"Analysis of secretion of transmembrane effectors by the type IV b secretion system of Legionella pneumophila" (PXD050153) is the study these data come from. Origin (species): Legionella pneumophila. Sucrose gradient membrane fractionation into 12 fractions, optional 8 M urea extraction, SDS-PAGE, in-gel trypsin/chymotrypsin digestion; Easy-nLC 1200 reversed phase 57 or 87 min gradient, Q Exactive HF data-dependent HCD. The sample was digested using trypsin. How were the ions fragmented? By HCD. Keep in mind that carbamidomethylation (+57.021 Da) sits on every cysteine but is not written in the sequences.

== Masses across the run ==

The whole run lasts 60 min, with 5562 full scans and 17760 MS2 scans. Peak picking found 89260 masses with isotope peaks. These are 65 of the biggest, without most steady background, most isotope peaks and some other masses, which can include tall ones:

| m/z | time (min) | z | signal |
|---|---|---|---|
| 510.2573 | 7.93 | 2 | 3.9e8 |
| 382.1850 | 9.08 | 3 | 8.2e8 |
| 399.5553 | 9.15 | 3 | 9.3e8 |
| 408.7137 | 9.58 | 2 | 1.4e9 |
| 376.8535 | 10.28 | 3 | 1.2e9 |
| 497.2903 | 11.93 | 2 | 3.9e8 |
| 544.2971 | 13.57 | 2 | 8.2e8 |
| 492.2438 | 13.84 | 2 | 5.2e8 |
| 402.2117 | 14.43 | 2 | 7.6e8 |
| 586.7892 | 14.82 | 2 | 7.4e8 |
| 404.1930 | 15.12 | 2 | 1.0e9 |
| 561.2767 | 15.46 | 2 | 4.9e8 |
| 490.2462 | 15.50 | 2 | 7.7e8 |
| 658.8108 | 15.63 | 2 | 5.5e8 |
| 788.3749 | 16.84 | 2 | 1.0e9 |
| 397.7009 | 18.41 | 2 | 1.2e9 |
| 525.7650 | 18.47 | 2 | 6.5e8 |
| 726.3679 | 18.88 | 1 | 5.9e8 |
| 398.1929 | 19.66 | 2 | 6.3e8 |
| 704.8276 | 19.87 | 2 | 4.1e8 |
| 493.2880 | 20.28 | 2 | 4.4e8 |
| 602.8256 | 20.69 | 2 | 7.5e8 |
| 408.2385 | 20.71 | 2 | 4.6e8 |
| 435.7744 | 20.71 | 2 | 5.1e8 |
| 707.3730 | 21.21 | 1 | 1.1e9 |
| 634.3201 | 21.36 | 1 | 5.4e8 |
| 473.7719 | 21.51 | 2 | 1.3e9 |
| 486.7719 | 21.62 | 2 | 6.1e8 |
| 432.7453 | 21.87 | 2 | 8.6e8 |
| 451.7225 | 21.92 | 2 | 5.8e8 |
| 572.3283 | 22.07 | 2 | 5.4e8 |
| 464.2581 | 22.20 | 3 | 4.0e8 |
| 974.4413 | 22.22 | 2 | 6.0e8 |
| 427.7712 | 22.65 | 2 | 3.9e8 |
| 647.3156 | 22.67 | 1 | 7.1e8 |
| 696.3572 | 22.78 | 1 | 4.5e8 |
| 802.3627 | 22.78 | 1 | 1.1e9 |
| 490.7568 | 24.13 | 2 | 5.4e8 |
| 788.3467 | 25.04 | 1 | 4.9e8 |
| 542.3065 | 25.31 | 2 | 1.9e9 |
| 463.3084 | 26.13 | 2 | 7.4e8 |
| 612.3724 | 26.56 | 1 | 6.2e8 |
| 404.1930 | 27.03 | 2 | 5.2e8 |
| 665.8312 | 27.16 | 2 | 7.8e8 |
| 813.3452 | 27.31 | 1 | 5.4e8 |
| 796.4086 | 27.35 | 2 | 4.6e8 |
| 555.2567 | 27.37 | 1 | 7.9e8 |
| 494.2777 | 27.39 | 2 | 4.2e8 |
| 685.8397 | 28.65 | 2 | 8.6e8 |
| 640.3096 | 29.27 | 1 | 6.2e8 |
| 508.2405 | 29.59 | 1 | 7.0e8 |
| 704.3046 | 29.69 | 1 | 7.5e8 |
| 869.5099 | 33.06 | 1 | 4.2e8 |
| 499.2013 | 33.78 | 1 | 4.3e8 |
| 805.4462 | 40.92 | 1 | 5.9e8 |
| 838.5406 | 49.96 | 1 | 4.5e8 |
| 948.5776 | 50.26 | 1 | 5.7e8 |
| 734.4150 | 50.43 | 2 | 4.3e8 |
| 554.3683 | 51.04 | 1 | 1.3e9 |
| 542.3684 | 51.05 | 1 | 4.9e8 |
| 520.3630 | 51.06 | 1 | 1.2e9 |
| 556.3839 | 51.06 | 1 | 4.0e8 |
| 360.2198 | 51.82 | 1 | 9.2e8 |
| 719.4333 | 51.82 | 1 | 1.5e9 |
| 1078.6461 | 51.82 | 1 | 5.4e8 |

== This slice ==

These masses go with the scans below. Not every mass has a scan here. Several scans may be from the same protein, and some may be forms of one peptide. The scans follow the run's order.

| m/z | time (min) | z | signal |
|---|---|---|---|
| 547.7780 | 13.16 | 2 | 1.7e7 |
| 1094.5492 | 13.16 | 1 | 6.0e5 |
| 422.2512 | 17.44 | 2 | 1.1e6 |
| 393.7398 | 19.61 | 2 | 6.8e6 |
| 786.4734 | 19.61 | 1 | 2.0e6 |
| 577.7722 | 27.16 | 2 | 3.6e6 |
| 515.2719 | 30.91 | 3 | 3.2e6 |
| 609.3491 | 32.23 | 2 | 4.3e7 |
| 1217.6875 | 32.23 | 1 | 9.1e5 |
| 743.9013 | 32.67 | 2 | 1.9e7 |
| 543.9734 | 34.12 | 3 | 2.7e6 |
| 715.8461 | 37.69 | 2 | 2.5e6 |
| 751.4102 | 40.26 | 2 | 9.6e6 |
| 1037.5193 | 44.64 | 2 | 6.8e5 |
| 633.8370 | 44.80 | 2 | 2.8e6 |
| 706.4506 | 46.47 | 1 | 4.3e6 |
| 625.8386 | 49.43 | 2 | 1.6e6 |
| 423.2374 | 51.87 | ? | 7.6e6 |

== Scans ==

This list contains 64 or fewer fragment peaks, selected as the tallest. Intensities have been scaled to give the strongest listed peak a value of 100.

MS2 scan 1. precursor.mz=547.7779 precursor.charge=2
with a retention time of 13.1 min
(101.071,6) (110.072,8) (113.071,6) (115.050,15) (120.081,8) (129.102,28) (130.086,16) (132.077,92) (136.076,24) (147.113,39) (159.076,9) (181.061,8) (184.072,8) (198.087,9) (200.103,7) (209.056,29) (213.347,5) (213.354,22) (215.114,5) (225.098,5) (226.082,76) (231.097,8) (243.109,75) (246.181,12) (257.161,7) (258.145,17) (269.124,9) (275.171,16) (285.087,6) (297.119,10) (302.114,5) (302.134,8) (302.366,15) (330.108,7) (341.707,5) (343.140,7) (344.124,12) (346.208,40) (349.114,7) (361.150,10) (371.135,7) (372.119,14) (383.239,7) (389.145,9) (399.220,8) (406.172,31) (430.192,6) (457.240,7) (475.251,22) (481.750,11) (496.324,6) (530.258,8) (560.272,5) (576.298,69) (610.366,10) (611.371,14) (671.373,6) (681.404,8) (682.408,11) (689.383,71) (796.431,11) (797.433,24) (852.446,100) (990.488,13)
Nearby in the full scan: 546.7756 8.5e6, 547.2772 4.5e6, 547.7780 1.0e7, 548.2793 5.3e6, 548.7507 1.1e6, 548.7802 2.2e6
Peptide: NQYLTEAQK
Conf.: 0.99
Fragment ions:
m/z 101.07: immonium Q
m/z 129.10: y1-H2O
m/z 130.09: y1-NH3
m/z 136.08: immonium Y
m/z 147.11: y1
m/z 200.10: internal AQ
m/z 215.11: a2
m/z 225.10: b2-H2O
m/z 226.08: b2-NH3
m/z 231.10: internal TE
m/z 243.11: b2
m/z 257.16: y2-H2O
m/z 258.15: y2-NH3
m/z 275.17: y2
m/z 302.13: internal TEA
m/z 346.21: y3
m/z 389.15: b3-NH3
m/z 406.17: b3
m/z 430.19: internal TEAQ
m/z 457.24: y4-H2O
m/z 475.25: y4
m/z 481.75: y8-H2O^2
m/z 576.30: y5
m/z 671.37: y6-H2O
m/z 689.38: y6
m/z 852.45: y7

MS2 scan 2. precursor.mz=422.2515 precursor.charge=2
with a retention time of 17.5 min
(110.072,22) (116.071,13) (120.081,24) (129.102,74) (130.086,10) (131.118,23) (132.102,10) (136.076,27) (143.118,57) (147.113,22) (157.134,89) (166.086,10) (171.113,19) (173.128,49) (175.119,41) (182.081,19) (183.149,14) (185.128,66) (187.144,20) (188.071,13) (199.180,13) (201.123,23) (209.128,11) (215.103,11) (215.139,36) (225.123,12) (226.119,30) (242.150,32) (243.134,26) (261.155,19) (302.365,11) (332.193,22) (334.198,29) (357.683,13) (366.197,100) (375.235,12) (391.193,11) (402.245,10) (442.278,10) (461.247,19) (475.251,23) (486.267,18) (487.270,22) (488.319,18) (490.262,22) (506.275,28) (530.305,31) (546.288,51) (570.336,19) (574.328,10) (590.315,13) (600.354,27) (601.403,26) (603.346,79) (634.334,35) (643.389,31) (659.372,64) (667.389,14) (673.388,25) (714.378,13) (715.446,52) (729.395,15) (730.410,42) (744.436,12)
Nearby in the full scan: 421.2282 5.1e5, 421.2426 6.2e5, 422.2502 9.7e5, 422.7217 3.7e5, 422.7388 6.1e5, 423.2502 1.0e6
Peptide: LALAE[Methyl]ANK
Conf.: 0.90
Fragment ions:
m/z 129.10: y1-H2O
m/z 130.09: y1-NH3
m/z 147.11: y1
m/z 157.13: a2
m/z 185.13: b2
m/z 261.16: y2
m/z 332.19: y3
m/z 475.25: y4
m/z 546.29: y5
m/z 659.37: y6
m/z 730.41: y7

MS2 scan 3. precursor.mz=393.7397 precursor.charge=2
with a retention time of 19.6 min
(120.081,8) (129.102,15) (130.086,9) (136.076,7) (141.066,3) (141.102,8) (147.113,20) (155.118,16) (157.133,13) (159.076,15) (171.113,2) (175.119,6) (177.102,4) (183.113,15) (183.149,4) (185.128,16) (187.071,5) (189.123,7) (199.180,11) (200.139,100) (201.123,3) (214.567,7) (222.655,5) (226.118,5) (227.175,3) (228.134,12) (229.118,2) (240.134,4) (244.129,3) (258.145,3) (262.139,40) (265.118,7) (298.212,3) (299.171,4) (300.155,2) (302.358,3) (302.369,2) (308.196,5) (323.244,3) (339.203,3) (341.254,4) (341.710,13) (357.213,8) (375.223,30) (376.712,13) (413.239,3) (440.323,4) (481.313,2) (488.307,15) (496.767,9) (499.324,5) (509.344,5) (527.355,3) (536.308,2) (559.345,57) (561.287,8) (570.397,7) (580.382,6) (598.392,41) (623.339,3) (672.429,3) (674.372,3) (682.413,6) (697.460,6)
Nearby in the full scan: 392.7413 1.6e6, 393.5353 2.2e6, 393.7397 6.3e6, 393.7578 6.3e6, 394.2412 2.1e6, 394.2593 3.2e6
Peptide: NIAIIDK
Conf.: 0.99
Fragment ions:
m/z 129.10: y1-H2O
m/z 130.09: y1-NH3
m/z 147.11: y1
m/z 157.13: internal IA-CO
m/z 185.13: internal IA
m/z 199.18: internal II-CO
m/z 200.14: a2
m/z 201.12: internal ID-CO
m/z 227.18: internal II
m/z 228.13: b2
m/z 229.12: internal ID
m/z 244.13: y2-H2O
m/z 262.14: y2
m/z 298.21: internal IAI
m/z 299.17: b3
m/z 357.21: y3-H2O
m/z 375.22: y3
m/z 413.24: internal AIID
m/z 488.31: y4
m/z 559.35: y5
m/z 623.34: b6-NH3
m/z 672.43: y6

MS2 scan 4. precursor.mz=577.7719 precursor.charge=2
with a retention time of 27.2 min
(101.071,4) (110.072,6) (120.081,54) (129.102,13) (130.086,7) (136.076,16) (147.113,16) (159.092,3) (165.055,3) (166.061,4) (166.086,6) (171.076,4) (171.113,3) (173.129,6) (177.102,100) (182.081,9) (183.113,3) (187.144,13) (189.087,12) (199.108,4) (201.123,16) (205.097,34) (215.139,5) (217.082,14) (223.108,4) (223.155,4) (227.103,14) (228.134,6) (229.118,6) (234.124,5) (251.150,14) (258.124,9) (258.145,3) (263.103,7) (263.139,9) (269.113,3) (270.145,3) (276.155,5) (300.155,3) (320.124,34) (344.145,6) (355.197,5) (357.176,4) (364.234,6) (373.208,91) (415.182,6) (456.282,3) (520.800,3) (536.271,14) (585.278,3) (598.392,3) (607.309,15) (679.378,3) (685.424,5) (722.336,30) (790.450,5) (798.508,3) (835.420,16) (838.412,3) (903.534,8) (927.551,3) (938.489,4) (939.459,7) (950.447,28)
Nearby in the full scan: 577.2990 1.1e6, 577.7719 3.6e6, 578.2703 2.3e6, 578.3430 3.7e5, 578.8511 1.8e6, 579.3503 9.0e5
Peptide: GFDLDAYPEK
Conf.: 0.99
Fragment ions:
m/z 120.08: immonium F
m/z 129.10: y1-H2O
m/z 130.09: y1-NH3
m/z 136.08: immonium Y
m/z 147.11: y1
m/z 177.10: a2
m/z 199.11: internal PE-CO
m/z 201.12: internal DL-CO
m/z 205.10: b2
m/z 227.10: internal PE
m/z 229.12: internal DL
m/z 258.15: y2-H2O
m/z 263.10: internal FD
m/z 276.16: y2
m/z 300.16: internal LDA
m/z 320.12: b3
m/z 344.15: internal DLD
m/z 355.20: y3-H2O
m/z 373.21: y3
m/z 415.18: internal DLDA
m/z 536.27: y4
m/z 607.31: y5
m/z 722.34: y6
m/z 835.42: y7
m/z 950.45: y8

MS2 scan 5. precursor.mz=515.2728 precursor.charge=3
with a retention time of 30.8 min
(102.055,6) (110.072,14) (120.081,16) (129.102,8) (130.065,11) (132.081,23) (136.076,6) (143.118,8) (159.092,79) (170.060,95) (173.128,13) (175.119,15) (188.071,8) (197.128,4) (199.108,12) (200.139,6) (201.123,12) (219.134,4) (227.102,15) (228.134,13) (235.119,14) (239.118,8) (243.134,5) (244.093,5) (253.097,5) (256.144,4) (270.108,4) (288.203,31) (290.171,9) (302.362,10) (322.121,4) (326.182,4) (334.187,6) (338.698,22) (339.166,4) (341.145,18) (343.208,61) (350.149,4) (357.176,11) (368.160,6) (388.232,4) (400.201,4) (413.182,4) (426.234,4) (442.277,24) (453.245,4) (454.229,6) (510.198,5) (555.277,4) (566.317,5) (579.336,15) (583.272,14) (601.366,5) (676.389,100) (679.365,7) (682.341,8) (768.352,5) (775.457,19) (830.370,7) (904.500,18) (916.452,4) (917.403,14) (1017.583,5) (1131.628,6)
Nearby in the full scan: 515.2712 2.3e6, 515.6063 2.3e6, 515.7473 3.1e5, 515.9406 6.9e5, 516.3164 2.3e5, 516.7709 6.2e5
Peptide: WPENLQ[Deamidated]VPHVPAR
Conf.: 0.99
Fragment ions:
m/z 102.06: immonium E
m/z 110.07: immonium H
m/z 159.09: immonium W
m/z 175.12: y1
m/z 197.13: internal VP
m/z 199.11: internal PE-CO
m/z 200.14: internal NL-CO
m/z 227.10: internal PE
m/z 228.13: internal NL
m/z 235.12: internal PH
m/z 243.13: internal LQ[Deamidated]
m/z 244.09: internal EN
m/z 256.14: a2
m/z 290.17: y5^2
m/z 326.18: y3-NH3
m/z 334.19: internal VPH
m/z 338.70: y6^2
m/z 339.17: internal ENL-H2O
m/z 341.15: internal PEN
m/z 343.21: y3
m/z 357.18: internal ENL
m/z 388.23: y7^2
m/z 413.18: b3
m/z 442.28: y4
m/z 453.25: y12^3
m/z 454.23: internal PENL
m/z 510.20: b4-NH3
m/z 566.32: y10^2
m/z 579.34: y5
m/z 583.27: internal PENLQ[Deamidated]
m/z 676.39: y6
m/z 679.37: y12^2
m/z 682.34: internal PENLQ[Deamidated]V
m/z 775.46: y7
m/z 904.50: y8
m/z 1017.58: y9
m/z 1131.63: y10

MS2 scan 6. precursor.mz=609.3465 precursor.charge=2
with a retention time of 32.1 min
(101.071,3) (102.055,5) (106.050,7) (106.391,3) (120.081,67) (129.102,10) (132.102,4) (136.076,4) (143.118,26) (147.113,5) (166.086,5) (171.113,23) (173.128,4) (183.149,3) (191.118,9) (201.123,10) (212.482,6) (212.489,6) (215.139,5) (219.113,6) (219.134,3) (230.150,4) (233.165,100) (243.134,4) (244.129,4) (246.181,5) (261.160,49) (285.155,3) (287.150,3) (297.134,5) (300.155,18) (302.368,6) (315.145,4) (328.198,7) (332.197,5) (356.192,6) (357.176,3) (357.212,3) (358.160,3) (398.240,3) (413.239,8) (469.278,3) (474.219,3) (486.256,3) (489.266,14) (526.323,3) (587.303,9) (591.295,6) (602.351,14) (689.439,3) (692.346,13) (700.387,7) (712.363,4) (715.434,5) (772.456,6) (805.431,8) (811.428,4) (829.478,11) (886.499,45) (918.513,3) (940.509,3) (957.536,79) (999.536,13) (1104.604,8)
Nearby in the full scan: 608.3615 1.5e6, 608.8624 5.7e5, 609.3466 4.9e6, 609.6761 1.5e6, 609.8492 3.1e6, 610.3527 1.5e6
Peptide: LFAGGGIINEVK
Conf.: 0.99
Fragment ions:
m/z 102.06: immonium E
m/z 120.08: immonium F
m/z 129.10: y1-H2O
m/z 143.12: internal GI-CO
m/z 147.11: y1
m/z 171.11: internal GI
m/z 191.12: internal FA-CO
m/z 219.11: internal FA
m/z 233.17: a2
m/z 246.18: y2
m/z 261.16: b2
m/z 285.16: internal GGGI
m/z 332.20: b3
m/z 357.18: internal INE
m/z 357.21: y3-H2O
m/z 398.24: internal GIIN
m/z 489.27: y4
m/z 602.35: y5
m/z 715.43: y6
m/z 772.46: y7
m/z 829.48: y8
m/z 886.50: y9
m/z 940.51: y10-NH3
m/z 957.54: y10
m/z 1104.60: y11

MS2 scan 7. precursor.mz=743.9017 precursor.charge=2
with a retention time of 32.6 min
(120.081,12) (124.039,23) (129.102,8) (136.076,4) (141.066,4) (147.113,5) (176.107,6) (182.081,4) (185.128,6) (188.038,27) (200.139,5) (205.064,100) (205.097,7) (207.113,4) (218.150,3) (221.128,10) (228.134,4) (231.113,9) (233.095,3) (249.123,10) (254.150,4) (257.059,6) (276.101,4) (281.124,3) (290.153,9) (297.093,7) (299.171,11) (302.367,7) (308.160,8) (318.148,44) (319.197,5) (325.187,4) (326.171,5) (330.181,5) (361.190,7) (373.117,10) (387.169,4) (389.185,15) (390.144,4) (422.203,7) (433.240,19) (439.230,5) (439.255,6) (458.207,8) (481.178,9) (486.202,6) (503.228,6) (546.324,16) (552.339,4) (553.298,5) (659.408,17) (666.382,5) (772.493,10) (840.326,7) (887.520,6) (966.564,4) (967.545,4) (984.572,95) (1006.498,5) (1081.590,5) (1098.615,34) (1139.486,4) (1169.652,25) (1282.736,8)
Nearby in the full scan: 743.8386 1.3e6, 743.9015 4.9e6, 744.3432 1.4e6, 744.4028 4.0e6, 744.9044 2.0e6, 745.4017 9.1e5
Peptide: GM[Oxidation]IANPDILLNTAK
Conf.: 0.99
Fragment ions:
m/z 129.10: y1-H2O
m/z 141.07: b2-CH4SO
m/z 147.11: y1
m/z 185.13: internal IA
m/z 200.14: y2-H2O
m/z 205.06: b2
m/z 218.15: y2
m/z 228.13: internal LN
m/z 254.15: b3-CH4SO
m/z 290.15: a3
m/z 299.17: internal IAN
m/z 318.15: b3
m/z 319.20: y3
m/z 325.19: b4-CH4SO
m/z 326.17: internal PDI
m/z 361.19: a4
m/z 389.19: b4
m/z 433.24: y4
m/z 439.23: b5-CH4SO
m/z 439.26: internal PDIL
m/z 486.20: b5-NH3
m/z 503.23: b5
m/z 546.32: y5
m/z 552.34: internal PDILL
m/z 659.41: y6
m/z 666.38: internal PDILLN
m/z 772.49: y7
m/z 887.52: y8
m/z 966.56: y9-H2O
m/z 967.55: y9-NH3
m/z 984.57: y9
m/z 1081.59: y10-NH3
m/z 1098.62: y10
m/z 1169.65: y11
m/z 1282.74: y12

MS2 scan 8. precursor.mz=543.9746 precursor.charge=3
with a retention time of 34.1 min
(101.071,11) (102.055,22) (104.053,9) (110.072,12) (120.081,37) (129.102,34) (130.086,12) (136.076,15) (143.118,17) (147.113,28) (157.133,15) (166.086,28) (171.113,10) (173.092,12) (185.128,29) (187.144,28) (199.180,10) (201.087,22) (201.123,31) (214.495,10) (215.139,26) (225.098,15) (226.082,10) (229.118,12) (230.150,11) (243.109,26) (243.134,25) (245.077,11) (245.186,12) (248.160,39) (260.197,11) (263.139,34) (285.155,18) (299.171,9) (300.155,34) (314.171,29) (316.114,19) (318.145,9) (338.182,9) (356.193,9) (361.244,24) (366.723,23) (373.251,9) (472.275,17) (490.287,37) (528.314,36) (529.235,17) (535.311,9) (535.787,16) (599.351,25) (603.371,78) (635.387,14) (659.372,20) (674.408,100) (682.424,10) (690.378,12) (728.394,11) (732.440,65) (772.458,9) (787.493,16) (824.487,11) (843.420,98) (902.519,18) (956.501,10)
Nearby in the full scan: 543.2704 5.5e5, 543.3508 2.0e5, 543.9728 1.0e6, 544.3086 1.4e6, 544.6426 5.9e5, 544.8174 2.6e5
Peptide: KTQGIAEDLALEITK
Conf.: 0.99
Fragment ions:
m/z 101.07: immonium Q
m/z 102.06: immonium E
m/z 129.10: y1-H2O
m/z 130.09: y1-NH3
m/z 147.11: y1
m/z 230.15: b2
m/z 248.16: y2
m/z 299.17: internal QGI
m/z 300.16: internal DLA
m/z 314.17: internal IAE
m/z 316.11: internal AED
m/z 361.24: y3
m/z 472.28: y4-H2O
m/z 490.29: y4
m/z 528.31: b5
m/z 599.35: b6
m/z 603.37: y5
m/z 674.41: y6
m/z 728.39: b7
m/z 787.49: y7
m/z 843.42: b8
m/z 902.52: y8
m/z 956.50: b9

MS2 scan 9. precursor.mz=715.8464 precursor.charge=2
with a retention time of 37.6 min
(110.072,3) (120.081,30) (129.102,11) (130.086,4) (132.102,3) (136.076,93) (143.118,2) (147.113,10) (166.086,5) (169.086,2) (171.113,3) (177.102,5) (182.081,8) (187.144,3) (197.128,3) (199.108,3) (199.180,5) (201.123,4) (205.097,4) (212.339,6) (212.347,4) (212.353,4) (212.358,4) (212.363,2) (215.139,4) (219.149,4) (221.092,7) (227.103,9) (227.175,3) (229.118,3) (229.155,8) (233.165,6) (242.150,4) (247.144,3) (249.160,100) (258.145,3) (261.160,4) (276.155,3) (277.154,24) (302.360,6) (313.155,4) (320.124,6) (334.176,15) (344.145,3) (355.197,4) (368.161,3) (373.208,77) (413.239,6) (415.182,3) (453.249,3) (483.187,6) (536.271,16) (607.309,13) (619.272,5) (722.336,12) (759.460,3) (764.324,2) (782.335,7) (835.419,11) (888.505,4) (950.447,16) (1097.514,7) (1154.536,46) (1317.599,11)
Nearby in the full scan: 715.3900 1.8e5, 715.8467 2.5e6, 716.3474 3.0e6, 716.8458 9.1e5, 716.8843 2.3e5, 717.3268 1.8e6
Against scan 4, this peptide measures about 276.15 Da heavier. Shared peaks include that scan's y1, y2, y3, y4, y5, y6, y7 and y8.
Peptide: IYGFDLDAYPEK
Conf.: 0.99
Fragment ions:
m/z 120.08: immonium F
m/z 129.10: y1-H2O
m/z 130.09: y1-NH3
m/z 136.08: immonium Y
m/z 147.11: y1
m/z 177.10: internal GF-CO
m/z 199.11: internal PE-CO
m/z 201.12: internal DL-CO
m/z 205.10: internal GF
m/z 221.09: internal YG
m/z 227.10: internal PE
m/z 229.12: internal DL
m/z 249.16: a2
m/z 258.15: y2-H2O
m/z 276.16: y2
m/z 277.15: b2
m/z 320.12: internal GFD
m/z 334.18: b3
m/z 344.15: internal DLD
m/z 355.20: y3-H2O
m/z 368.16: internal YGF
m/z 373.21: y3
m/z 415.18: internal DLDA
m/z 483.19: internal YGFD
m/z 536.27: y4
m/z 607.31: y5
m/z 722.34: y6
m/z 835.42: y7
m/z 950.45: y8
m/z 1097.51: y9
m/z 1154.54: y10
m/z 1317.60: y11

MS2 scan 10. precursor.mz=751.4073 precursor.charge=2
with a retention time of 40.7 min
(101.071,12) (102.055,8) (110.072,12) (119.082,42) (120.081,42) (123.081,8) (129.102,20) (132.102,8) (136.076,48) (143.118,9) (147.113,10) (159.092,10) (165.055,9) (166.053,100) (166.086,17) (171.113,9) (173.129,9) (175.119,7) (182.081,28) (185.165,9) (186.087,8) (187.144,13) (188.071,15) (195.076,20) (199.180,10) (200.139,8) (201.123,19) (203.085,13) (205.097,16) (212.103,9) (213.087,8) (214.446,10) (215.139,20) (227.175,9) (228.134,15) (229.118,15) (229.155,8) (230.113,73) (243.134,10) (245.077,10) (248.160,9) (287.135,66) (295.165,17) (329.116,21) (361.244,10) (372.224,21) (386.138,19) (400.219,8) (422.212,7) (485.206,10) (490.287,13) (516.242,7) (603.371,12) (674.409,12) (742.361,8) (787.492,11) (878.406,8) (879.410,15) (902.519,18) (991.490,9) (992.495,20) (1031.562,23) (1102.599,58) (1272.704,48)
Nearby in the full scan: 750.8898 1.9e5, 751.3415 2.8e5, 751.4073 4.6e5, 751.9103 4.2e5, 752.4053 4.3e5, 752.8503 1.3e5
Compared with scan 8, the neutral mass is about 128.10 Da lighter. The peaks in common include that scan's y1, y2, y3, y4, y5, y6, y7 and y8. Shifted by that mass: scan 8's b5 to 400.22 (b4 here).
Peptide: TQGIAEDLALEITK
Conf.: 0.99
Fragment ions:
m/z 101.07: immonium Q
m/z 102.06: immonium E
m/z 129.10: y1-H2O
m/z 147.11: y1
m/z 212.10: b2-H2O
m/z 213.09: b2-NH3
m/z 230.11: b2
m/z 248.16: y2
m/z 287.14: b3
m/z 361.24: y3
m/z 372.22: a4
m/z 400.22: b4
m/z 490.29: y4
m/z 603.37: y5
m/z 674.41: y6
m/z 787.49: y7
m/z 902.52: y8
m/z 1031.56: y9
m/z 1102.60: y10
m/z 1272.70: y12

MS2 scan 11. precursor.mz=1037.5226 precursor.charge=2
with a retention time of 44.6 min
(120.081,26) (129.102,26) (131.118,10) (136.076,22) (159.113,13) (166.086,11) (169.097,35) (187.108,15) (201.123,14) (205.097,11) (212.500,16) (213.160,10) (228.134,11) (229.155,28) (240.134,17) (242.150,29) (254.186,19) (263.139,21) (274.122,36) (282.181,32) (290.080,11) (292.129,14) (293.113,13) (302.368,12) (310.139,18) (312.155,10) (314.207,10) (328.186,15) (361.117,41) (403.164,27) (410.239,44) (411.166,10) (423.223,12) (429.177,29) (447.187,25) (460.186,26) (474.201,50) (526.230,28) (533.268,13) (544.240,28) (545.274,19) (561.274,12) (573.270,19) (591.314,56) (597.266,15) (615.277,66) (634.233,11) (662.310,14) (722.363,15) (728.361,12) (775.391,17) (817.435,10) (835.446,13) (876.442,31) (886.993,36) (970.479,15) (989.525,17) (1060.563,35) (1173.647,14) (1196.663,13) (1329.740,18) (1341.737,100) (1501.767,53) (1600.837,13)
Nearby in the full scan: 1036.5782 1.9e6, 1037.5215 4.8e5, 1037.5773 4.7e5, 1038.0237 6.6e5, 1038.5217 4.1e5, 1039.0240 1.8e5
Peptide: unidentified

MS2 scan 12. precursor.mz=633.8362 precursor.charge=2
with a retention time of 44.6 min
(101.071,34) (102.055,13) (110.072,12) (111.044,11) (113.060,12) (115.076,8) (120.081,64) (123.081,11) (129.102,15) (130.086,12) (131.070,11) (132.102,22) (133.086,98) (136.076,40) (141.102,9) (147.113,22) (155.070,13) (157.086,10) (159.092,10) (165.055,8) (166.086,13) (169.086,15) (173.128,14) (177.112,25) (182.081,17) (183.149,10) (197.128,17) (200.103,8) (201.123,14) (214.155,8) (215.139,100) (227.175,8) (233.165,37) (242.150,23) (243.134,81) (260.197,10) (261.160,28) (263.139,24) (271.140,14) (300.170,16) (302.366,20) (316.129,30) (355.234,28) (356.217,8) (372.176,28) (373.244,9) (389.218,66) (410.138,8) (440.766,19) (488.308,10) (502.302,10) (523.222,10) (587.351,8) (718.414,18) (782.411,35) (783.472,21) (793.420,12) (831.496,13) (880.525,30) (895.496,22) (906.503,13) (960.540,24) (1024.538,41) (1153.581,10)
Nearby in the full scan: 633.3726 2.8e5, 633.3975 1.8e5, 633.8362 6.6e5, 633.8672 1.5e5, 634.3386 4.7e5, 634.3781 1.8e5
Peptide: LEELFM[Oxidation]DLIK
Conf.: 0.99
Fragment ions:
m/z 102.06: immonium E
m/z 120.08: immonium F
m/z 129.10: y1-H2O
m/z 130.09: y1-NH3
m/z 147.11: y1
m/z 215.14: a2
m/z 243.13: b2
m/z 260.20: y2
m/z 372.18: b3
m/z 410.14: internal FM[Oxidation]D
m/z 488.31: y4
m/z 523.22: internal LFM[Oxidation]D
m/z 718.41: y6-CH4SO
m/z 782.41: y6
m/z 831.50: y7-CH4SO
m/z 895.50: y7
m/z 960.54: y8-CH4SO
m/z 1024.54: y8
m/z 1153.58: y9

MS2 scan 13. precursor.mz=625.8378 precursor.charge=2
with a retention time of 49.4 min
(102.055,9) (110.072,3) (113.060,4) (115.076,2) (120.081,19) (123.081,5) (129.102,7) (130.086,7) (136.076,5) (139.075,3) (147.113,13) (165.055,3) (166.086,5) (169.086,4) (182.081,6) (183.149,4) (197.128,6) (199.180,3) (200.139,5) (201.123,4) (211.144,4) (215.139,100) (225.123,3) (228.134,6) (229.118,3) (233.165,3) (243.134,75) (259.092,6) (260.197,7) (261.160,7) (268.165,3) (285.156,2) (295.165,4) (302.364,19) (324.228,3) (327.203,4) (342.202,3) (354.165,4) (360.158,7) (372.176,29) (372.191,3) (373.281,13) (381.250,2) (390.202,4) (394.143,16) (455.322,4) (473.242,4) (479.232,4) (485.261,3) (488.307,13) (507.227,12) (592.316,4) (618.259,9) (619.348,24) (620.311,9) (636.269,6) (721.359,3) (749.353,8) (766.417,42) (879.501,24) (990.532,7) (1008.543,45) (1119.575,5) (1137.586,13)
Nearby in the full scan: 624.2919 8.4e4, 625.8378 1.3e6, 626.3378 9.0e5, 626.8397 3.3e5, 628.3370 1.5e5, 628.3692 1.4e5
Compared with scan 12, the neutral mass is about 16.00 Da lighter. Recurring here: scan 12's b2, b3, y1, y2 and y4. Moved by the same mass: scan 12's y6 to 766.42, y7 to 879.50, y8 to 1008.54, y9 to 1137.59.
Peptide: LEELFMDLIK
Conf.: 0.99
Fragment ions:
m/z 102.06: immonium E
m/z 120.08: immonium F
m/z 129.10: y1-H2O
m/z 130.09: y1-NH3
m/z 147.11: y1
m/z 201.12: internal DL-CO
m/z 215.14: a2
m/z 225.12: b2-H2O
m/z 229.12: internal DL
m/z 233.17: internal LF-CO
m/z 243.13: b2
m/z 259.09: internal EE
m/z 260.20: y2
m/z 261.16: internal LF
m/z 342.20: internal DLI
m/z 354.17: b3-H2O
m/z 360.16: internal MDL
m/z 372.18: b3
m/z 372.19: internal ELF-H2O
m/z 373.28: y3
m/z 390.20: internal ELF
m/z 394.14: internal FMD
m/z 473.24: internal MDLI
m/z 485.26: b4
m/z 488.31: y4
m/z 507.23: internal LFMD
m/z 619.35: y5
m/z 766.42: y6
m/z 879.50: y7
m/z 990.53: y8-H2O
m/z 1008.54: y8
m/z 1119.58: y9-H2O
m/z 1137.59: y9

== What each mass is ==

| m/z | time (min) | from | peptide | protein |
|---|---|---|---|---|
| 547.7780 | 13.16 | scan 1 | NQYLTEAQK | tolC |
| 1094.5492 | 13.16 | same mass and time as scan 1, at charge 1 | NQYLTEAQK | tolC |
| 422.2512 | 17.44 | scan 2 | LALAE[Methyl]ANK | tolC |
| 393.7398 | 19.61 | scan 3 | NIAIIDK | ABC transporter ATP-binding protein (A0AAN2S0D2) |
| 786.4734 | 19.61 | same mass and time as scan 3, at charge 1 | NIAIIDK | ABC transporter ATP-binding protein (A0AAN2S0D2) |
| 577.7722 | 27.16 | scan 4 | GFDLDAYPEK | ABC transporter ATP-binding protein (A0AAN2S0D2) |
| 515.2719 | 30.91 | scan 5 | WPENLQ[Deamidated]VPHVPAR | tolC |
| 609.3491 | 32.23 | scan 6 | LFAGGGIINEVK | tolC |
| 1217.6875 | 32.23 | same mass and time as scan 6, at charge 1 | LFAGGGIINEVK | tolC |
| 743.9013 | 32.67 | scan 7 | GM[Oxidation]IANPDILLNTAK | tolC |
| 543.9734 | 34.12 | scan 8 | KTQGIAEDLALEITK | tolC |
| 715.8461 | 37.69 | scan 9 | IYGFDLDAYPEK | ABC transporter ATP-binding protein (A0AAN2S0D2) |
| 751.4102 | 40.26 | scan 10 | TQGIAEDLALEITK | tolC |
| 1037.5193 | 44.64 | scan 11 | unknown | - |
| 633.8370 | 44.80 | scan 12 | LEELFM[Oxidation]DLIK | ABC transporter ATP-binding protein (A0AAN2S0D2) |
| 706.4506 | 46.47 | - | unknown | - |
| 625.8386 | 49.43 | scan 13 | LEELFMDLIK | ABC transporter ATP-binding protein (A0AAN2S0D2) |
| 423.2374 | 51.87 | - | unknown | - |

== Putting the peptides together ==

- Scans 1, 2, 5, 6, 7, 8 and 10: 7 peptides of Agglutination protein (tolC, Q5ZXA5). These scans cover residues 28-41, 100-111, 113-121, 123-137, 187-194 and 215-227 of its 574 residues.
- Scans 3, 4, 9, 12 and 13: 4 peptides of ABC transporter ATP-binding protein (JBK99_08325, A0AAN2S0D2). These scans cover residues 63-74, 204-210 and 292-301 of its 304 residues.